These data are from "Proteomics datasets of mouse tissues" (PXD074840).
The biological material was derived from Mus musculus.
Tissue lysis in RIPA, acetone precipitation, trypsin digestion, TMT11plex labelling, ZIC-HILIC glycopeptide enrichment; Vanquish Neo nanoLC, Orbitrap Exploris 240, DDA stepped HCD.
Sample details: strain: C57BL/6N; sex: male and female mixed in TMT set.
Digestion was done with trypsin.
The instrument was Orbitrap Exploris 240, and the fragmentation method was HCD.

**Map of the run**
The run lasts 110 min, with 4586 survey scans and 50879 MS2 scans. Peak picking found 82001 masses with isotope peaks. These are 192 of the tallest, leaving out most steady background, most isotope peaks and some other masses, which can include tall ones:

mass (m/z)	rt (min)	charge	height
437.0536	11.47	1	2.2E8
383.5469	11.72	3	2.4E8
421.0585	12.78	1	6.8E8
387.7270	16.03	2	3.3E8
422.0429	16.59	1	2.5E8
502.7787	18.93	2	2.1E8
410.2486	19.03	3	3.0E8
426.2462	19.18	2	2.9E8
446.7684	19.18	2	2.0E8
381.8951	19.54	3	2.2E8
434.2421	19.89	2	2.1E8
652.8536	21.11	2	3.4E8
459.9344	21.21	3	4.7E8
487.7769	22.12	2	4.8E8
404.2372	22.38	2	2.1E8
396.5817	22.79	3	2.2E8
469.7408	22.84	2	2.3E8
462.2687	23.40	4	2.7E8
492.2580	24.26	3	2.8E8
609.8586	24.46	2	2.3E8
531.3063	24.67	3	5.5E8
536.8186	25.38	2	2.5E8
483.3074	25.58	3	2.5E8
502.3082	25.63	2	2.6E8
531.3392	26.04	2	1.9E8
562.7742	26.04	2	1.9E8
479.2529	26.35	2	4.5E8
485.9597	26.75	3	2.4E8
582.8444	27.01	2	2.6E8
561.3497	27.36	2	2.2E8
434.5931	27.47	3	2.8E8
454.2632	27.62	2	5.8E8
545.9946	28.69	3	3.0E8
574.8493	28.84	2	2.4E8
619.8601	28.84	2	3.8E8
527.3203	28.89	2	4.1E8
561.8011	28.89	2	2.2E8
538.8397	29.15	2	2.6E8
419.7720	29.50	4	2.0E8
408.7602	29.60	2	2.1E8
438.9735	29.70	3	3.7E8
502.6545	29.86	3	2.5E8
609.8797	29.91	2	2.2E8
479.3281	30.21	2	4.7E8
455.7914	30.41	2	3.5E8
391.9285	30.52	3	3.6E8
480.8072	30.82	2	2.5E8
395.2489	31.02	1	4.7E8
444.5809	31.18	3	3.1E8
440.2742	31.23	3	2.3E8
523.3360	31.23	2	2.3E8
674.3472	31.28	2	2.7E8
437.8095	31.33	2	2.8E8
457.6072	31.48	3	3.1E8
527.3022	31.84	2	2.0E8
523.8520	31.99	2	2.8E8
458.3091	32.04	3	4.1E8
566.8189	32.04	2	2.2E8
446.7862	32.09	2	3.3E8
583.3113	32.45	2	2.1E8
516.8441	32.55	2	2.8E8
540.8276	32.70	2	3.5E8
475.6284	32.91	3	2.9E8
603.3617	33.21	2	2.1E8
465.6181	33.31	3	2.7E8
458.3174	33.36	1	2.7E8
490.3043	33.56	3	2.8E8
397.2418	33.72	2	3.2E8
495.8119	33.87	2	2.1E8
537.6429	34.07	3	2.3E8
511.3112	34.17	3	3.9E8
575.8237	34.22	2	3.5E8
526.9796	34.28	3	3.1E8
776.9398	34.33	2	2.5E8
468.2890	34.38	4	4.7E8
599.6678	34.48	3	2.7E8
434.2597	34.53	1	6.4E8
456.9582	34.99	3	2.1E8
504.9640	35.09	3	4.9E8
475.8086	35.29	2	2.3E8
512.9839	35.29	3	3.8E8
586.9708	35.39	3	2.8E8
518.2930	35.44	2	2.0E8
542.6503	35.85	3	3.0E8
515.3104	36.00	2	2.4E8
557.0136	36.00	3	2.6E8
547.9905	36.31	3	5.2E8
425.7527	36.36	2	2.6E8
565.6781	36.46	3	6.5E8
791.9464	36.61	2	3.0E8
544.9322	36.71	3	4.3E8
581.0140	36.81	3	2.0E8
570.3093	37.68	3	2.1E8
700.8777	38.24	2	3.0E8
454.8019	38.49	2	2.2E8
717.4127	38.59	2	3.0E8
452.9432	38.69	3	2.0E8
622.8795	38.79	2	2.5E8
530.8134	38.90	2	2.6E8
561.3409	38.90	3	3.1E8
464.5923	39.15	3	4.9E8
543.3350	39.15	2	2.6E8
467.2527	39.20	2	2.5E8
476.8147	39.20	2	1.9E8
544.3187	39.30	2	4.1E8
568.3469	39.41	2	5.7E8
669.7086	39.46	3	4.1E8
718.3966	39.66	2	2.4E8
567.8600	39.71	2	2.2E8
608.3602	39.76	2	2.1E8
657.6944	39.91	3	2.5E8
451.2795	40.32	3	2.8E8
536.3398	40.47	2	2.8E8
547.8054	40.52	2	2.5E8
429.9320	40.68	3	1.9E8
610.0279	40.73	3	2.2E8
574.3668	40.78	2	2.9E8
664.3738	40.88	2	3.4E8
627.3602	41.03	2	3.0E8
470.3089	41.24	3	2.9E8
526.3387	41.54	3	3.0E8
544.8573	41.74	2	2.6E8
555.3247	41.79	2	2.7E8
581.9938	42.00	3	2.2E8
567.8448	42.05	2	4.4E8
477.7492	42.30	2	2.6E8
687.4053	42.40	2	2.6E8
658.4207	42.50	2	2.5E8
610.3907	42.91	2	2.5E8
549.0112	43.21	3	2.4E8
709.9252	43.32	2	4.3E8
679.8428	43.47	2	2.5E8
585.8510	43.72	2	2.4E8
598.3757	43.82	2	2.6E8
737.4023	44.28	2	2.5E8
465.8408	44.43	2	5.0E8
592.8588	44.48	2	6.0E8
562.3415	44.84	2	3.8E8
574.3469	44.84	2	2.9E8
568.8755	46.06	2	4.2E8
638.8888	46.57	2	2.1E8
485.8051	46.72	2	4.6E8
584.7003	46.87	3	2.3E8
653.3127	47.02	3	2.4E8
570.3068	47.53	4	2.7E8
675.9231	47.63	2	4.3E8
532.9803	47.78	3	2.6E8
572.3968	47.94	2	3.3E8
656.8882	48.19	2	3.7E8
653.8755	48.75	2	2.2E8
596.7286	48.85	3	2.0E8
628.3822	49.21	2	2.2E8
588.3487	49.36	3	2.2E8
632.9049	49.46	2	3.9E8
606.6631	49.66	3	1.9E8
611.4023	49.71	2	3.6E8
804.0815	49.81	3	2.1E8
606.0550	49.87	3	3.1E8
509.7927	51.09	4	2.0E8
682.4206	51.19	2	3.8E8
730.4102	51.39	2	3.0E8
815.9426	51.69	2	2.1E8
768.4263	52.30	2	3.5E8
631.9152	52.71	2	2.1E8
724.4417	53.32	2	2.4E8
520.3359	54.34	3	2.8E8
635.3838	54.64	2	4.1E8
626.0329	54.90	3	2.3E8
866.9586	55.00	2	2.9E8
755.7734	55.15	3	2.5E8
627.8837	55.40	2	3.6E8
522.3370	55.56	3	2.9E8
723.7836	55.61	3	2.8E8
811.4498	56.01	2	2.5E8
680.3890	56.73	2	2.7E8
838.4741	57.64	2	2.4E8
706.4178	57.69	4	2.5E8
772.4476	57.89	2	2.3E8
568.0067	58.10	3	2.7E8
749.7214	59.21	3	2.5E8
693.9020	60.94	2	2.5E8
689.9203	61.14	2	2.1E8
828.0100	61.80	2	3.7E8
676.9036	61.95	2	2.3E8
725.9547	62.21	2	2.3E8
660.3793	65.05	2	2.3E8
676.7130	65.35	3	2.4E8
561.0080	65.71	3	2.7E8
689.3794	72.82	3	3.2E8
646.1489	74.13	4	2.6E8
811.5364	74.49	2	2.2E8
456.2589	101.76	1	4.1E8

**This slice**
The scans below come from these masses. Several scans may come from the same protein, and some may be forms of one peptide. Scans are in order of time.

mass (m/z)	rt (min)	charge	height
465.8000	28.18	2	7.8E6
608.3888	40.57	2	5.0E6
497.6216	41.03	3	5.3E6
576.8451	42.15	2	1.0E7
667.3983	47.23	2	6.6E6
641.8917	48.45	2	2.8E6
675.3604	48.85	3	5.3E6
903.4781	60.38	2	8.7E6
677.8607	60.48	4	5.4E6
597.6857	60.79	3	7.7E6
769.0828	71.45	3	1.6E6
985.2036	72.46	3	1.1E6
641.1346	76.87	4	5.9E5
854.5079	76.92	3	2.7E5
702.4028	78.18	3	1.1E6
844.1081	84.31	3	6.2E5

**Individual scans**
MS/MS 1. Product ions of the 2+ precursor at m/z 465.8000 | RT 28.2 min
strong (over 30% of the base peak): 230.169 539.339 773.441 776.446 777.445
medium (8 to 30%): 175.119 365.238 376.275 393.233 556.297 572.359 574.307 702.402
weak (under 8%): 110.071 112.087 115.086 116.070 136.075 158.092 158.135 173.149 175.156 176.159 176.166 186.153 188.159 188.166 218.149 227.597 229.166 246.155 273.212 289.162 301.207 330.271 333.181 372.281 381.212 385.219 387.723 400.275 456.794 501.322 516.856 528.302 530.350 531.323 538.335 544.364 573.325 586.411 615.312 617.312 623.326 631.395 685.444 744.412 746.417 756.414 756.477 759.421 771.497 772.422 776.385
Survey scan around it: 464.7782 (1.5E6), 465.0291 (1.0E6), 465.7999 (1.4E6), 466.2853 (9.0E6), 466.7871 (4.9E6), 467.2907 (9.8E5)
What it could be:
* (tmt)-AVTAIAR	strong, 90%
Peak annotations: 175.119 -> y1+, 246.155 -> y2+, 531.323 -> y5+, 301.207 -> b1+, 400.275 -> b2+, 501.322 -> b3+, 572.359 -> b4+, 685.444 -> b5+, 756.477 -> b6+, 158.092 -> y1-NH3+, 273.212 -> a1+, 372.281 -> a2+, 544.364 -> a4+, 456.794 -> precursor-H2O++, 112.087 -> Imm-R-NH3, 230.169 -> whole tag

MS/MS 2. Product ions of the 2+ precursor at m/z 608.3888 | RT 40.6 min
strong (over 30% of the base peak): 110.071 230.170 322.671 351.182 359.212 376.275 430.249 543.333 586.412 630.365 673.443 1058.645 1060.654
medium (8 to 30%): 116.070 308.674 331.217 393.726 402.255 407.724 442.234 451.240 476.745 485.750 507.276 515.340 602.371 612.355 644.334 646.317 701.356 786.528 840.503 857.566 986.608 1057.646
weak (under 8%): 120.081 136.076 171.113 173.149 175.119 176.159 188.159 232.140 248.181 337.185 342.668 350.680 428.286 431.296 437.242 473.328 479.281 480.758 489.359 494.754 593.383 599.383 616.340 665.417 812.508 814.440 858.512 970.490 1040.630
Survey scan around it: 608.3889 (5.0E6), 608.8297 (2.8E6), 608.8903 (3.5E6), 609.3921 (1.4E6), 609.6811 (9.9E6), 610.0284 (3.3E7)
What it could be:
* (tmt)-EALSPIK(tmt)	very strong, 99%
Peak annotations: 376.275 -> y1+, 489.359 -> y2+, 586.412 -> y3+, 673.443 -> y4+, 786.528 -> y5+, 857.566 -> y6+, 359.212 -> b1+, 430.249 -> b2+, 543.333 -> b3+, 630.365 -> b4+, 840.503 -> b6+, 612.355 -> b4-H2O+, 331.217 -> a1+, 402.255 -> a2+, 515.340 -> a3+, 602.371 -> a4+, 812.508 -> a6+, 599.383 -> precursor-H2O++, 230.170 -> whole tag

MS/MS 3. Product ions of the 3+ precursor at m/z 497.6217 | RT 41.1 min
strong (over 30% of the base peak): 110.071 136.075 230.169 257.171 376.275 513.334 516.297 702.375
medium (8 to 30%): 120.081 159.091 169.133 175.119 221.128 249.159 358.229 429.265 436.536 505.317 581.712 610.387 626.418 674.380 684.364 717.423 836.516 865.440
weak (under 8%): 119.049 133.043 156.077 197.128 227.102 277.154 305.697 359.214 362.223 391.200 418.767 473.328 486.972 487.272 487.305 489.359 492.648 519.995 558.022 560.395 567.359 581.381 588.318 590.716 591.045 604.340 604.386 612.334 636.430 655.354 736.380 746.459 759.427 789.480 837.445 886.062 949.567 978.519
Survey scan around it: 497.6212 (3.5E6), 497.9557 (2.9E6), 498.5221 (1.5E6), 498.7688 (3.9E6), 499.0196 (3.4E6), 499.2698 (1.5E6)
What it could be:
* (tmt)-QASWYIHK(tmt)	very strong, 99%
Peak annotations: 376.275 -> y1+, 513.334 -> y2+, 257.171 -> y2++, 626.418 -> y3+, 789.480 -> y4+, 358.229 -> b1+, 429.265 -> b2+, 516.297 -> b3+, 702.375 -> b4+, 865.440 -> b5+, 978.519 -> b6+, 684.364 -> b4-H2O+, 674.380 -> a4+, 837.445 -> a5+, 249.159 -> internal YI-CO, 277.154 -> internal YI, 110.071 -> Imm-H, 136.075 -> Imm-Y, 159.091 -> Imm-W, 230.169 -> whole tag

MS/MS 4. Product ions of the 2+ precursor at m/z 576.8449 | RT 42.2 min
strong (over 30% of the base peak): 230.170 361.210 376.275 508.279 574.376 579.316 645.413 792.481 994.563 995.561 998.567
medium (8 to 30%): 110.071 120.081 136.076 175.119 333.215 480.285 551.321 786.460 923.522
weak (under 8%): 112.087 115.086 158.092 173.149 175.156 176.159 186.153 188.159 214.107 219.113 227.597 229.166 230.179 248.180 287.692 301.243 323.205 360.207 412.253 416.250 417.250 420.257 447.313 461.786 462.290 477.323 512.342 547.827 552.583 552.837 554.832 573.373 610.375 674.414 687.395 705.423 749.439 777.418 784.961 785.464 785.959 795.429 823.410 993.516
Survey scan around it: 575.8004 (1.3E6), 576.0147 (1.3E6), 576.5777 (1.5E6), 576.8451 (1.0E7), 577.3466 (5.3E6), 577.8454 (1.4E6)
What it could be: none found

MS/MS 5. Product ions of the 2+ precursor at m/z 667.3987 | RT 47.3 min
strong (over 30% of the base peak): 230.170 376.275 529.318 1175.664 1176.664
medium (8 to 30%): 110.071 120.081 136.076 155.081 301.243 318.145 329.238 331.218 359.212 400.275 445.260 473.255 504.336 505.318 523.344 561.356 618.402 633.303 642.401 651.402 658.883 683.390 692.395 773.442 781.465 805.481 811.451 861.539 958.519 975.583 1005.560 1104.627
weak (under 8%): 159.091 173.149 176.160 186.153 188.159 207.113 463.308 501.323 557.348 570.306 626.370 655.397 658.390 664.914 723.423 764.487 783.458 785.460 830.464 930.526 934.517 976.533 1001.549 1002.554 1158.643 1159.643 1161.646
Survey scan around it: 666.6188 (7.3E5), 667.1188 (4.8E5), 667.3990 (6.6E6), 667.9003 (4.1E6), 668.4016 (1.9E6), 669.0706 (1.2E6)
What it could be:
* (tmt)-VAELMGQK(tmt)	very strong, 99%
Peak annotations: 376.275 -> y1+, 504.336 -> y2+, 561.356 -> y3+, 692.395 -> y4+, 805.481 -> y5+, 934.517 -> y6+, 1005.560 -> y7+, 329.238 -> b1+, 400.275 -> b2+, 529.318 -> b3+, 642.401 -> b4+, 773.442 -> b5+, 830.464 -> b6+, 958.519 -> b7+, 301.243 -> a1+, 501.323 -> a3+, 930.526 -> a7+, 658.390 -> precursor-H2O++, 658.883 -> precursor-NH3++, 230.170 -> whole tag

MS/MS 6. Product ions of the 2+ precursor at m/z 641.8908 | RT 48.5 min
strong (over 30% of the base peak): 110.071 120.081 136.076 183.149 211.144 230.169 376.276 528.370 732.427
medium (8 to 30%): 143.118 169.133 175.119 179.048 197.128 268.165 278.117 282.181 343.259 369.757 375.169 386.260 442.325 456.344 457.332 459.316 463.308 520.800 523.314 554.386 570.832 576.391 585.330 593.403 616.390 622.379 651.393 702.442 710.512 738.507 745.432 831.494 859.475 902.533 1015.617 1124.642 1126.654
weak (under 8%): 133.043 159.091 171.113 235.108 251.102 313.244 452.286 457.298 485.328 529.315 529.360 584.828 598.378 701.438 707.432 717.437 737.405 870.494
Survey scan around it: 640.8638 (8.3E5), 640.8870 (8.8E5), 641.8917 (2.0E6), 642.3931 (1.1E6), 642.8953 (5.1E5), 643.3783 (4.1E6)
What it could be:
* GLPLAVK(tmt)PVC(cam)	very strong, 99%
Peak annotations: 179.048 -> y1+, 278.117 -> y2+, 375.169 -> y3+, 732.427 -> y4+, 831.494 -> y5+, 902.533 -> y6+, 1015.617 -> y7+, 171.113 -> b2+, 268.165 -> b3+, 452.286 -> b5+, 143.118 -> a2+, 133.043 -> Imm-C(cam), 230.169 -> whole tag

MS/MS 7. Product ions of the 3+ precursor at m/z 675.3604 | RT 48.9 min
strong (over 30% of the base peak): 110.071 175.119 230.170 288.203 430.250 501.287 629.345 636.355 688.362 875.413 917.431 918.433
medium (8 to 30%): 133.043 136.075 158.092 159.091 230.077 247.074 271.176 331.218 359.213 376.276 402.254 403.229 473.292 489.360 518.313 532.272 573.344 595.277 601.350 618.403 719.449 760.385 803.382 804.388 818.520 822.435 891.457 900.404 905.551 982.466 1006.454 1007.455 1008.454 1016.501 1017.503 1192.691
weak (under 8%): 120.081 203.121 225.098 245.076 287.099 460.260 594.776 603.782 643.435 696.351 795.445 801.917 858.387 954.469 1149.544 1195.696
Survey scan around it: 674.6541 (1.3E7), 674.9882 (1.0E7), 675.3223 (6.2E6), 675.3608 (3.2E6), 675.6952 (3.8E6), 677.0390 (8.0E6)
What it could be:
* (tmt)-TAAYWC(cam)HSVTELK(tmt)	very strong, 99%
Peak annotations: 376.276 -> y1+, 489.360 -> y2+, 618.403 -> y3+, 719.449 -> y4+, 818.520 -> y5+, 905.551 -> y6+, 331.218 -> b1+, 402.254 -> b2+, 473.292 -> b3+, 636.355 -> b4+, 822.435 -> b5+, 982.466 -> b6+, 603.782 -> b8++, 594.776 -> b8-H2O++, 954.469 -> a6+, 110.071 -> Imm-H, 133.043 -> Imm-C(cam), 136.075 -> Imm-Y, 159.091 -> Imm-W, 230.170 -> whole tag, 595.277 -> b8-H2O++ iso1
Likely also present: (tmt)-EAAQMDMVNDGVEDLR, charge 3, m/z 674.65; its peaks: 175.119 -> y1+, 288.203 -> y2+, 403.229 -> y3+, 430.250 -> b2+, 501.287 -> b3+, 532.272 -> y4+, 629.345 -> b4+, 688.362 -> y6+, 760.385 -> b5+, 875.413 -> b6+, 917.431 -> y8+, 1006.454 -> b7+, 1016.501 -> y9+

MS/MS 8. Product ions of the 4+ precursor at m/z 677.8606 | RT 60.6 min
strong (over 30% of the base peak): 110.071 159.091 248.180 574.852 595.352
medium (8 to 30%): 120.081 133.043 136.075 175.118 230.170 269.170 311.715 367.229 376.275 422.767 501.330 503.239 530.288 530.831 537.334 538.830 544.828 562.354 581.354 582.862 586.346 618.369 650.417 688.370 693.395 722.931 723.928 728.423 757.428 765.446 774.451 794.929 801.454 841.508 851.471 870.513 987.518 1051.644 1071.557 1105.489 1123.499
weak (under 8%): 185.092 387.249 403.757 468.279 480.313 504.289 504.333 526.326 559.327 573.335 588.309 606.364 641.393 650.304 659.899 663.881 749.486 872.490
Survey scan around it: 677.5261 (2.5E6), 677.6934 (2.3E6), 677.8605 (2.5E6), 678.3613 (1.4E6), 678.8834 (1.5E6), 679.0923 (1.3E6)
What it could be:
* (tmt)-SIEELADWDGQSPPIISHQK(tmt)	very strong, 99%
Peak annotations: 376.275 -> y1+, 504.333 -> y2+, 641.393 -> y3+, 728.423 -> y4+, 841.508 -> y5+, 1051.644 -> y7+, 526.326 -> y7++, 574.852 -> y8++, 618.369 -> y9++, 559.327 -> b3+, 688.370 -> b4+, 801.454 -> b5+, 872.490 -> b6+, 987.518 -> b7+, 110.071 -> Imm-H, 159.091 -> Imm-W, 230.170 -> whole tag

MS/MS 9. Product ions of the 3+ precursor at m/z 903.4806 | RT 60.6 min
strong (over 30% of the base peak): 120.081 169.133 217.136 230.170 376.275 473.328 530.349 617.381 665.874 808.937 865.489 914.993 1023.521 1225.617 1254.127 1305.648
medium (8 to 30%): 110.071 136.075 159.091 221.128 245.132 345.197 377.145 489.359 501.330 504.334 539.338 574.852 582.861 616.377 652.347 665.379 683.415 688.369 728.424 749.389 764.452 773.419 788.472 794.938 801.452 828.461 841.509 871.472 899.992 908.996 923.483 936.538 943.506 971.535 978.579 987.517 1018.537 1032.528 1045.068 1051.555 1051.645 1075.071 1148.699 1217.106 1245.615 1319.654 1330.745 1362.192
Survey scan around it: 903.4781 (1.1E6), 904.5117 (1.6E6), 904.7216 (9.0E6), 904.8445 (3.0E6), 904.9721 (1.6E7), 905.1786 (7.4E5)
Same neutral mass as scan 8, in a different charge state and at about the same time. Shared peaks include that scan's b5+, b7+, y1+, y2+, y4+, y5+, y7+ and y8++.
What it could be:
* (tmt)-SIEELADWDGQSPPIISHQK(tmt)	strong, 90%
Peak annotations: 376.275 -> y1+, 504.334 -> y2+, 728.424 -> y4+, 841.509 -> y5+, 1051.645 -> y7+, 1148.699 -> y8+, 574.852 -> y8++, 688.369 -> b4+, 801.452 -> b5+, 987.517 -> b7+, 110.071 -> Imm-H, 159.091 -> Imm-W, 230.170 -> whole tag

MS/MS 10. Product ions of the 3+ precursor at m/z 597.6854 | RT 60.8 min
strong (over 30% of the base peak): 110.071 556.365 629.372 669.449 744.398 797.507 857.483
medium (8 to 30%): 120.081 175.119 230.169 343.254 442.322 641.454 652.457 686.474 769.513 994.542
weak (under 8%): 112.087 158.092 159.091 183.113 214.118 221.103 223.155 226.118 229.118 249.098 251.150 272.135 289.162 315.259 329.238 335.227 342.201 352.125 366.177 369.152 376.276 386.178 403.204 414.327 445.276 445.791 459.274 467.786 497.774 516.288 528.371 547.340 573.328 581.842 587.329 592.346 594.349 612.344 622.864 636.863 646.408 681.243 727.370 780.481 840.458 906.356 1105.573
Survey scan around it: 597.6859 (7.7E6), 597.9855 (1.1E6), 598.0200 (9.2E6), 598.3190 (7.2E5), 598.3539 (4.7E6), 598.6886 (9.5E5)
What it could be:
* (tmt)-LVNLQHLDLLNNR	very strong, 99%
Peak annotations: 175.119 -> y1+, 289.162 -> y2+, 403.204 -> y3+, 516.288 -> y4+, 629.372 -> y5+, 744.398 -> y6+, 857.483 -> y7+, 994.542 -> y8+, 497.774 -> y8++, 343.254 -> b1+, 442.322 -> b2+, 556.365 -> b3+, 669.449 -> b4+, 797.507 -> b5+, 467.786 -> b6++, 581.842 -> b8++, 158.092 -> y1-NH3+, 272.135 -> y2-NH3+, 386.178 -> y3-NH3+, 612.344 -> y5-NH3+, 727.370 -> y6-NH3+, 840.458 -> y7-NH3+, 1105.573 -> y9-NH3+, 780.481 -> b5-NH3+, 459.274 -> b6-NH3++, 573.328 -> b8-NH3++, 315.259 -> a1+, 414.327 -> a2+, 528.371 -> a3+, 641.454 -> a4+, 769.513 -> a5+, 214.118 -> internal VN, 223.155 -> internal HL-CO, 229.118 -> internal LD, 251.150 -> internal HL, 342.201 -> internal LDL, 366.177 -> internal HLD, 110.071 -> Imm-H, 112.087 -> Imm-R-NH3, 230.169 -> whole tag

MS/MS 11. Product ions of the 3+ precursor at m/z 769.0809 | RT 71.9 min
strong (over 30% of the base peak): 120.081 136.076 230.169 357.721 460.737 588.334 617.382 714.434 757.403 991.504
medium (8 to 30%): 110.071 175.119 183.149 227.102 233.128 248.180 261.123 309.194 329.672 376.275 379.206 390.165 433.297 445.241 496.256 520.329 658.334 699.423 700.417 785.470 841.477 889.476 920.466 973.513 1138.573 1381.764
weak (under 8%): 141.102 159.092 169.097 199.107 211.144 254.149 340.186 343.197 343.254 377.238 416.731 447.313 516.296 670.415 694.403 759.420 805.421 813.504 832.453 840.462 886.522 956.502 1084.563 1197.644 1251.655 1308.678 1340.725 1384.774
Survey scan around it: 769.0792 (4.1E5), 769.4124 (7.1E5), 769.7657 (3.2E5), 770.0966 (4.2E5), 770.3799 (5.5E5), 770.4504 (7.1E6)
What it could be:
* (tmt)-FPNPFGLASATPATSTPMIR	strong, 90%
Peak annotations: 175.119 -> y1+, 516.296 -> y4+, 805.421 -> y7+, 973.513 -> y9+, 377.238 -> b1+, 588.334 -> b3+, 832.453 -> b5+, 889.476 -> b6+, 120.081 -> Imm-F, 230.169 -> whole tag
Likely also present: (tmt)-ENNAVYAFLGLTAPPGSK(tmt), charge 3, m/z 769.76; its peaks: 376.275 -> y1+, 520.329 -> y3+, 617.382 -> y4+, 658.334 -> b4+, 714.434 -> y5+, 757.403 -> b5+, 785.470 -> y6+, 886.522 -> y7+, 920.466 -> b6+, 991.504 -> b7+, 1138.573 -> b8+, 1251.655 -> b9+, 1308.678 -> b10+

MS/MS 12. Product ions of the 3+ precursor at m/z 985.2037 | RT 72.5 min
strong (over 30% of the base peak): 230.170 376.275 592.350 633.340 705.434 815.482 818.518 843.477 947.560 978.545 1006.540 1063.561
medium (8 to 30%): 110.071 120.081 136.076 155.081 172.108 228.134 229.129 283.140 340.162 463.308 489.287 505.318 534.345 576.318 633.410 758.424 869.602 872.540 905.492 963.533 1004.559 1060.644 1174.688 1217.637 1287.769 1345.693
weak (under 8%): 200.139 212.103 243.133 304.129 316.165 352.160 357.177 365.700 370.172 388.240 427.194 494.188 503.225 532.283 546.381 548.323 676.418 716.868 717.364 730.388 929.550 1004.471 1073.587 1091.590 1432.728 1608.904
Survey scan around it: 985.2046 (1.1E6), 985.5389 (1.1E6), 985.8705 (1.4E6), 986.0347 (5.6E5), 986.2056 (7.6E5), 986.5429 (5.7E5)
What it could be:
* (tmt)-GTTSGPLYGPGQSSFLNIELISEK(tmt)	very strong, 99%
Peak annotations: 376.275 -> y1+, 505.318 -> y2+, 592.350 -> y3+, 705.434 -> y4+, 818.518 -> y5+, 947.560 -> y6+, 1060.644 -> y7+, 1174.688 -> y8+, 1287.769 -> y9+, 1608.904 -> y12+, 388.240 -> b2+, 489.287 -> b3+, 576.318 -> b4+, 633.340 -> b5+, 730.388 -> b6+, 843.477 -> b7+, 1006.540 -> b8+, 1063.561 -> b9+, 1217.637 -> b11+, 1345.693 -> b12+, 1432.728 -> b13+, 929.550 -> y6-H2O+, 548.323 -> a4+, 815.482 -> a7+, 978.545 -> a8+, 155.081 -> internal GP, 200.139 -> internal LN-CO, 212.103 -> internal GPG, 228.134 -> internal LN, 243.133 -> internal IE, 283.140 -> internal PGQ, 340.162 -> internal GPGQ, 357.177 -> internal NIE, 370.172 -> internal PGQS, 120.081 -> Imm-F, 136.076 -> Imm-Y, 230.170 -> whole tag

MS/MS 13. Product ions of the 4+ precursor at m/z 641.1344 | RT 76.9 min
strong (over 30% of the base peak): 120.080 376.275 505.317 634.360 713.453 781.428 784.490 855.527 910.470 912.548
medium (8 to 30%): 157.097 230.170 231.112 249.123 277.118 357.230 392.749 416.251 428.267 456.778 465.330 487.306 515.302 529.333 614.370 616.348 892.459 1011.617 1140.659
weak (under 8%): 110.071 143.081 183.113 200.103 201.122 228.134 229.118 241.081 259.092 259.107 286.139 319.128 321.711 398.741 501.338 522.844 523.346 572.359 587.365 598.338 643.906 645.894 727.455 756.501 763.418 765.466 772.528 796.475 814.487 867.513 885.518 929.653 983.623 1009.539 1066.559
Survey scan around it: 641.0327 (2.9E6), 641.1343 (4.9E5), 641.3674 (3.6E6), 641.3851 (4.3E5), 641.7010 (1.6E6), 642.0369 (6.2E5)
What it could be:
* (tmt)-ADVVISAFGSVLEDPK(tmt)VK(tmt)	very strong, 99%
Peak annotations: 376.275 -> y1+, 929.653 -> y4+, 465.330 -> y4++, 522.844 -> y5++, 587.365 -> y6++, 643.906 -> y7++, 765.466 -> y10++, 515.302 -> b3+, 614.370 -> b4+, 727.455 -> b5+, 814.487 -> b6+, 885.518 -> b7+, 796.475 -> b6-H2O+, 867.513 -> b7-H2O+, 487.306 -> a3+, 120.080 -> Imm-F, 230.170 -> whole tag, 523.346 -> y5++ iso1
Likely also present: (tmt)-WLLAAAGVEFEEK(tmt), charge 3, m/z 641.03; its peaks: 505.317 -> y2+, 529.333 -> b2+, 634.360 -> y3+, 713.453 -> b4+, 781.428 -> y4+, 784.490 -> b5+, 855.527 -> b6+, 910.470 -> y5+, 912.548 -> b7+, 1009.539 -> y6+, 1011.617 -> b8+, 1066.559 -> y7+, 1140.659 -> b9+

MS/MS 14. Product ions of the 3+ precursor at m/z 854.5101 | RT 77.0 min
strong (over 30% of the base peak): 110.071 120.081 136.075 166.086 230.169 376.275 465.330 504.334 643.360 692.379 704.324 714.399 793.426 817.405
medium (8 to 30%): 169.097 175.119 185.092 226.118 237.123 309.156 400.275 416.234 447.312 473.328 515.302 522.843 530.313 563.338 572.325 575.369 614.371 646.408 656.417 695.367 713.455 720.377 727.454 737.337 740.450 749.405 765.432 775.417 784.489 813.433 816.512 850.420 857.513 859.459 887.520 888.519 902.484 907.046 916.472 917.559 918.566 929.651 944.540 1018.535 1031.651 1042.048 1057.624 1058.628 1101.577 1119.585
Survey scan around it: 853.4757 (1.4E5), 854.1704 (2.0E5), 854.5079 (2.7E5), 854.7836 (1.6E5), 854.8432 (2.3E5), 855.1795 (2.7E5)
Same neutral mass as scan 13, at another charge and at about the same time. Shared peaks include scan 13's b3+, b4+, b5+, y1+, y4+, y4++ and y5++.
What it could be:
* (tmt)-ADVVISAFGSVLEDPK(tmt)VK(tmt)	strong, 90%
Peak annotations: 376.275 -> y1+, 929.651 -> y4+, 465.330 -> y4++, 522.843 -> y5++, 416.234 -> b2+, 515.302 -> b3+, 614.371 -> b4+, 727.454 -> b5+, 120.081 -> Imm-F, 230.169 -> whole tag

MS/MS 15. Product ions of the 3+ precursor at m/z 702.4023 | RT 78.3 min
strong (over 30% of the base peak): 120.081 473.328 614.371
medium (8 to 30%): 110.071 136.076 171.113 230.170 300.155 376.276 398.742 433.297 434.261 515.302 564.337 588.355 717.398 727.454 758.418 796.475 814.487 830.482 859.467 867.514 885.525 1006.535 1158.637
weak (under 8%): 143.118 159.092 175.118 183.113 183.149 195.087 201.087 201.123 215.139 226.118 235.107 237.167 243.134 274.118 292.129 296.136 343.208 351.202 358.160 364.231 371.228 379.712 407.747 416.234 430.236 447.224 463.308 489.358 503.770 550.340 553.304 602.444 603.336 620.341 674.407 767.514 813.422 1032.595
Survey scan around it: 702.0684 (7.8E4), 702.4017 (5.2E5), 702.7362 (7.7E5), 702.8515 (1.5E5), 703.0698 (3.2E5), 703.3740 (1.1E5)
Compared with scan 14, this peptide measures about 456.32 Da lighter. Shared peaks include scan 14's b2+, b3+, b4+, b5+ and y1+. Moved by the same mass, divided by the ion's charge: that scan's y4+ to 473.328 (y2+ here), y4++ to 237.167 (y2++ here).
What it could be:
* (tmt)-ADVVISAFGSVLEDPK(tmt)	very strong, 99%
Peak annotations: 376.276 -> y1+, 473.328 -> y2+, 237.167 -> y2++, 588.355 -> y3+, 717.398 -> y4+, 830.482 -> y5+, 416.234 -> b2+, 515.302 -> b3+, 614.371 -> b4+, 727.454 -> b5+, 814.487 -> b6+, 885.525 -> b7+, 1032.595 -> b8+, 796.475 -> b6-H2O+, 867.514 -> b7-H2O+, 1158.637 -> b10-H2O+, 183.113 -> internal IS-H2O, 201.123 -> internal IS, 215.139 -> internal LE-CO, 243.134 -> internal LE, 274.118 -> internal FGS-H2O, 292.129 -> internal FGS, 358.160 -> internal LED, 371.228 -> internal VISA, 120.081 -> Imm-F, 230.170 -> whole tag

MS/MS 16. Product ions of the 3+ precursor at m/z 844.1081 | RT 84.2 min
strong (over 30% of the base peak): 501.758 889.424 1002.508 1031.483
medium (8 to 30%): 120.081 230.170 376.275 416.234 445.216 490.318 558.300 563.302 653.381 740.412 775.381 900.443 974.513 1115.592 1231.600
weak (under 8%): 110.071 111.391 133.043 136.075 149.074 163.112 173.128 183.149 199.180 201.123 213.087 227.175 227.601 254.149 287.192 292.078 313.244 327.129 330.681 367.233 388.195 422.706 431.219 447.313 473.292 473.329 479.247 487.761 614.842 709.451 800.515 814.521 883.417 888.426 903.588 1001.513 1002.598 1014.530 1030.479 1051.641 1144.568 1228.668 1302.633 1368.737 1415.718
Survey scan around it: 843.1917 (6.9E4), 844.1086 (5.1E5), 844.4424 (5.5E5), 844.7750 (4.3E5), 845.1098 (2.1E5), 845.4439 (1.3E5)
What it could be:
* (tmt)-ADFPDNILIASIMC(cam)SYNK(tmt)	very strong, 99%
Peak annotations: 376.275 -> y1+, 490.318 -> y2+, 653.381 -> y3+, 740.412 -> y4+, 900.443 -> y5+, 1031.483 -> y6+, 1144.568 -> y7+, 1231.600 -> y8+, 1302.633 -> y9+, 1415.718 -> y10+, 416.234 -> b2+, 563.302 -> b3+, 775.381 -> b5+, 889.424 -> b6+, 1002.508 -> b7+, 1115.592 -> b8+, 1228.668 -> b9+, 473.292 -> y2-NH3+, 883.417 -> y5-NH3+, 1368.737 -> b11-H2O+, 974.513 -> a7+, 173.128 -> internal SI-CO, 199.180 -> internal IL-CO, 201.123 -> internal SI, 213.087 -> internal PD, 227.175 -> internal IL, 292.078 -> internal MC(cam), 327.129 -> internal PDN, 120.081 -> Imm-F, 133.043 -> Imm-C(cam), 136.075 -> Imm-Y, 230.170 -> whole tag

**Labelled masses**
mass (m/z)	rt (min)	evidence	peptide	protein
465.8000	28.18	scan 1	(tmt)-AVTAIAR	Dpyd
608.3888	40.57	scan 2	(tmt)-EALSPIK(tmt)	Dpyd (or a close relative)
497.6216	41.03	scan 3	(tmt)-QASWYIHK(tmt)	Dpyd
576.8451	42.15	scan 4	not assigned	-
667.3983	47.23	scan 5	(tmt)-VAELMGQK(tmt)	Dpyd
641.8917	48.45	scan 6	GLPLAVK(tmt)PVC(cam)	Dpyd
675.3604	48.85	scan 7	(tmt)-TAAYWC(cam)HSVTELK(tmt)	Dpyd
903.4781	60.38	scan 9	(tmt)-SIEELADWDGQSPPIISHQK(tmt)	Dpyd
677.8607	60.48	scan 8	(tmt)-SIEELADWDGQSPPIISHQK(tmt)	Dpyd
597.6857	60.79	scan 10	(tmt)-LVNLQHLDLLNNR	Lrrc59
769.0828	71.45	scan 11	(tmt)-FPNPFGLASATPATSTPMIR	Dpyd
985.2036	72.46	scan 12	(tmt)-GTTSGPLYGPGQSSFLNIELISEK(tmt)	Dpyd
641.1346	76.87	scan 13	(tmt)-ADVVISAFGSVLEDPK(tmt)VK(tmt)	Dpyd
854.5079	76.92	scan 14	(tmt)-ADVVISAFGSVLEDPK(tmt)VK(tmt)	Dpyd
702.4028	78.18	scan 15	(tmt)-ADVVISAFGSVLEDPK(tmt)	Dpyd
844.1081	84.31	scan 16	(tmt)-ADFPDNILIASIMC(cam)SYNK(tmt)	Dpyd

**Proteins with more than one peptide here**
- Scans 1, 2, 3, 5, 6, 7, 8, 9, 11, 12, 13, 14, 15 and 16: 12 peptides of Dihydropyrimidine dehydrogenase [NADP(+)] (Dpyd, Q8CHR6). These scans cover residues 431-455, 498-505, 542-561, 593-647, 777-783, 842-861, 868-875 and 1016-1025 of its 1025 residues. 1 of the peptides could also come from a close relative.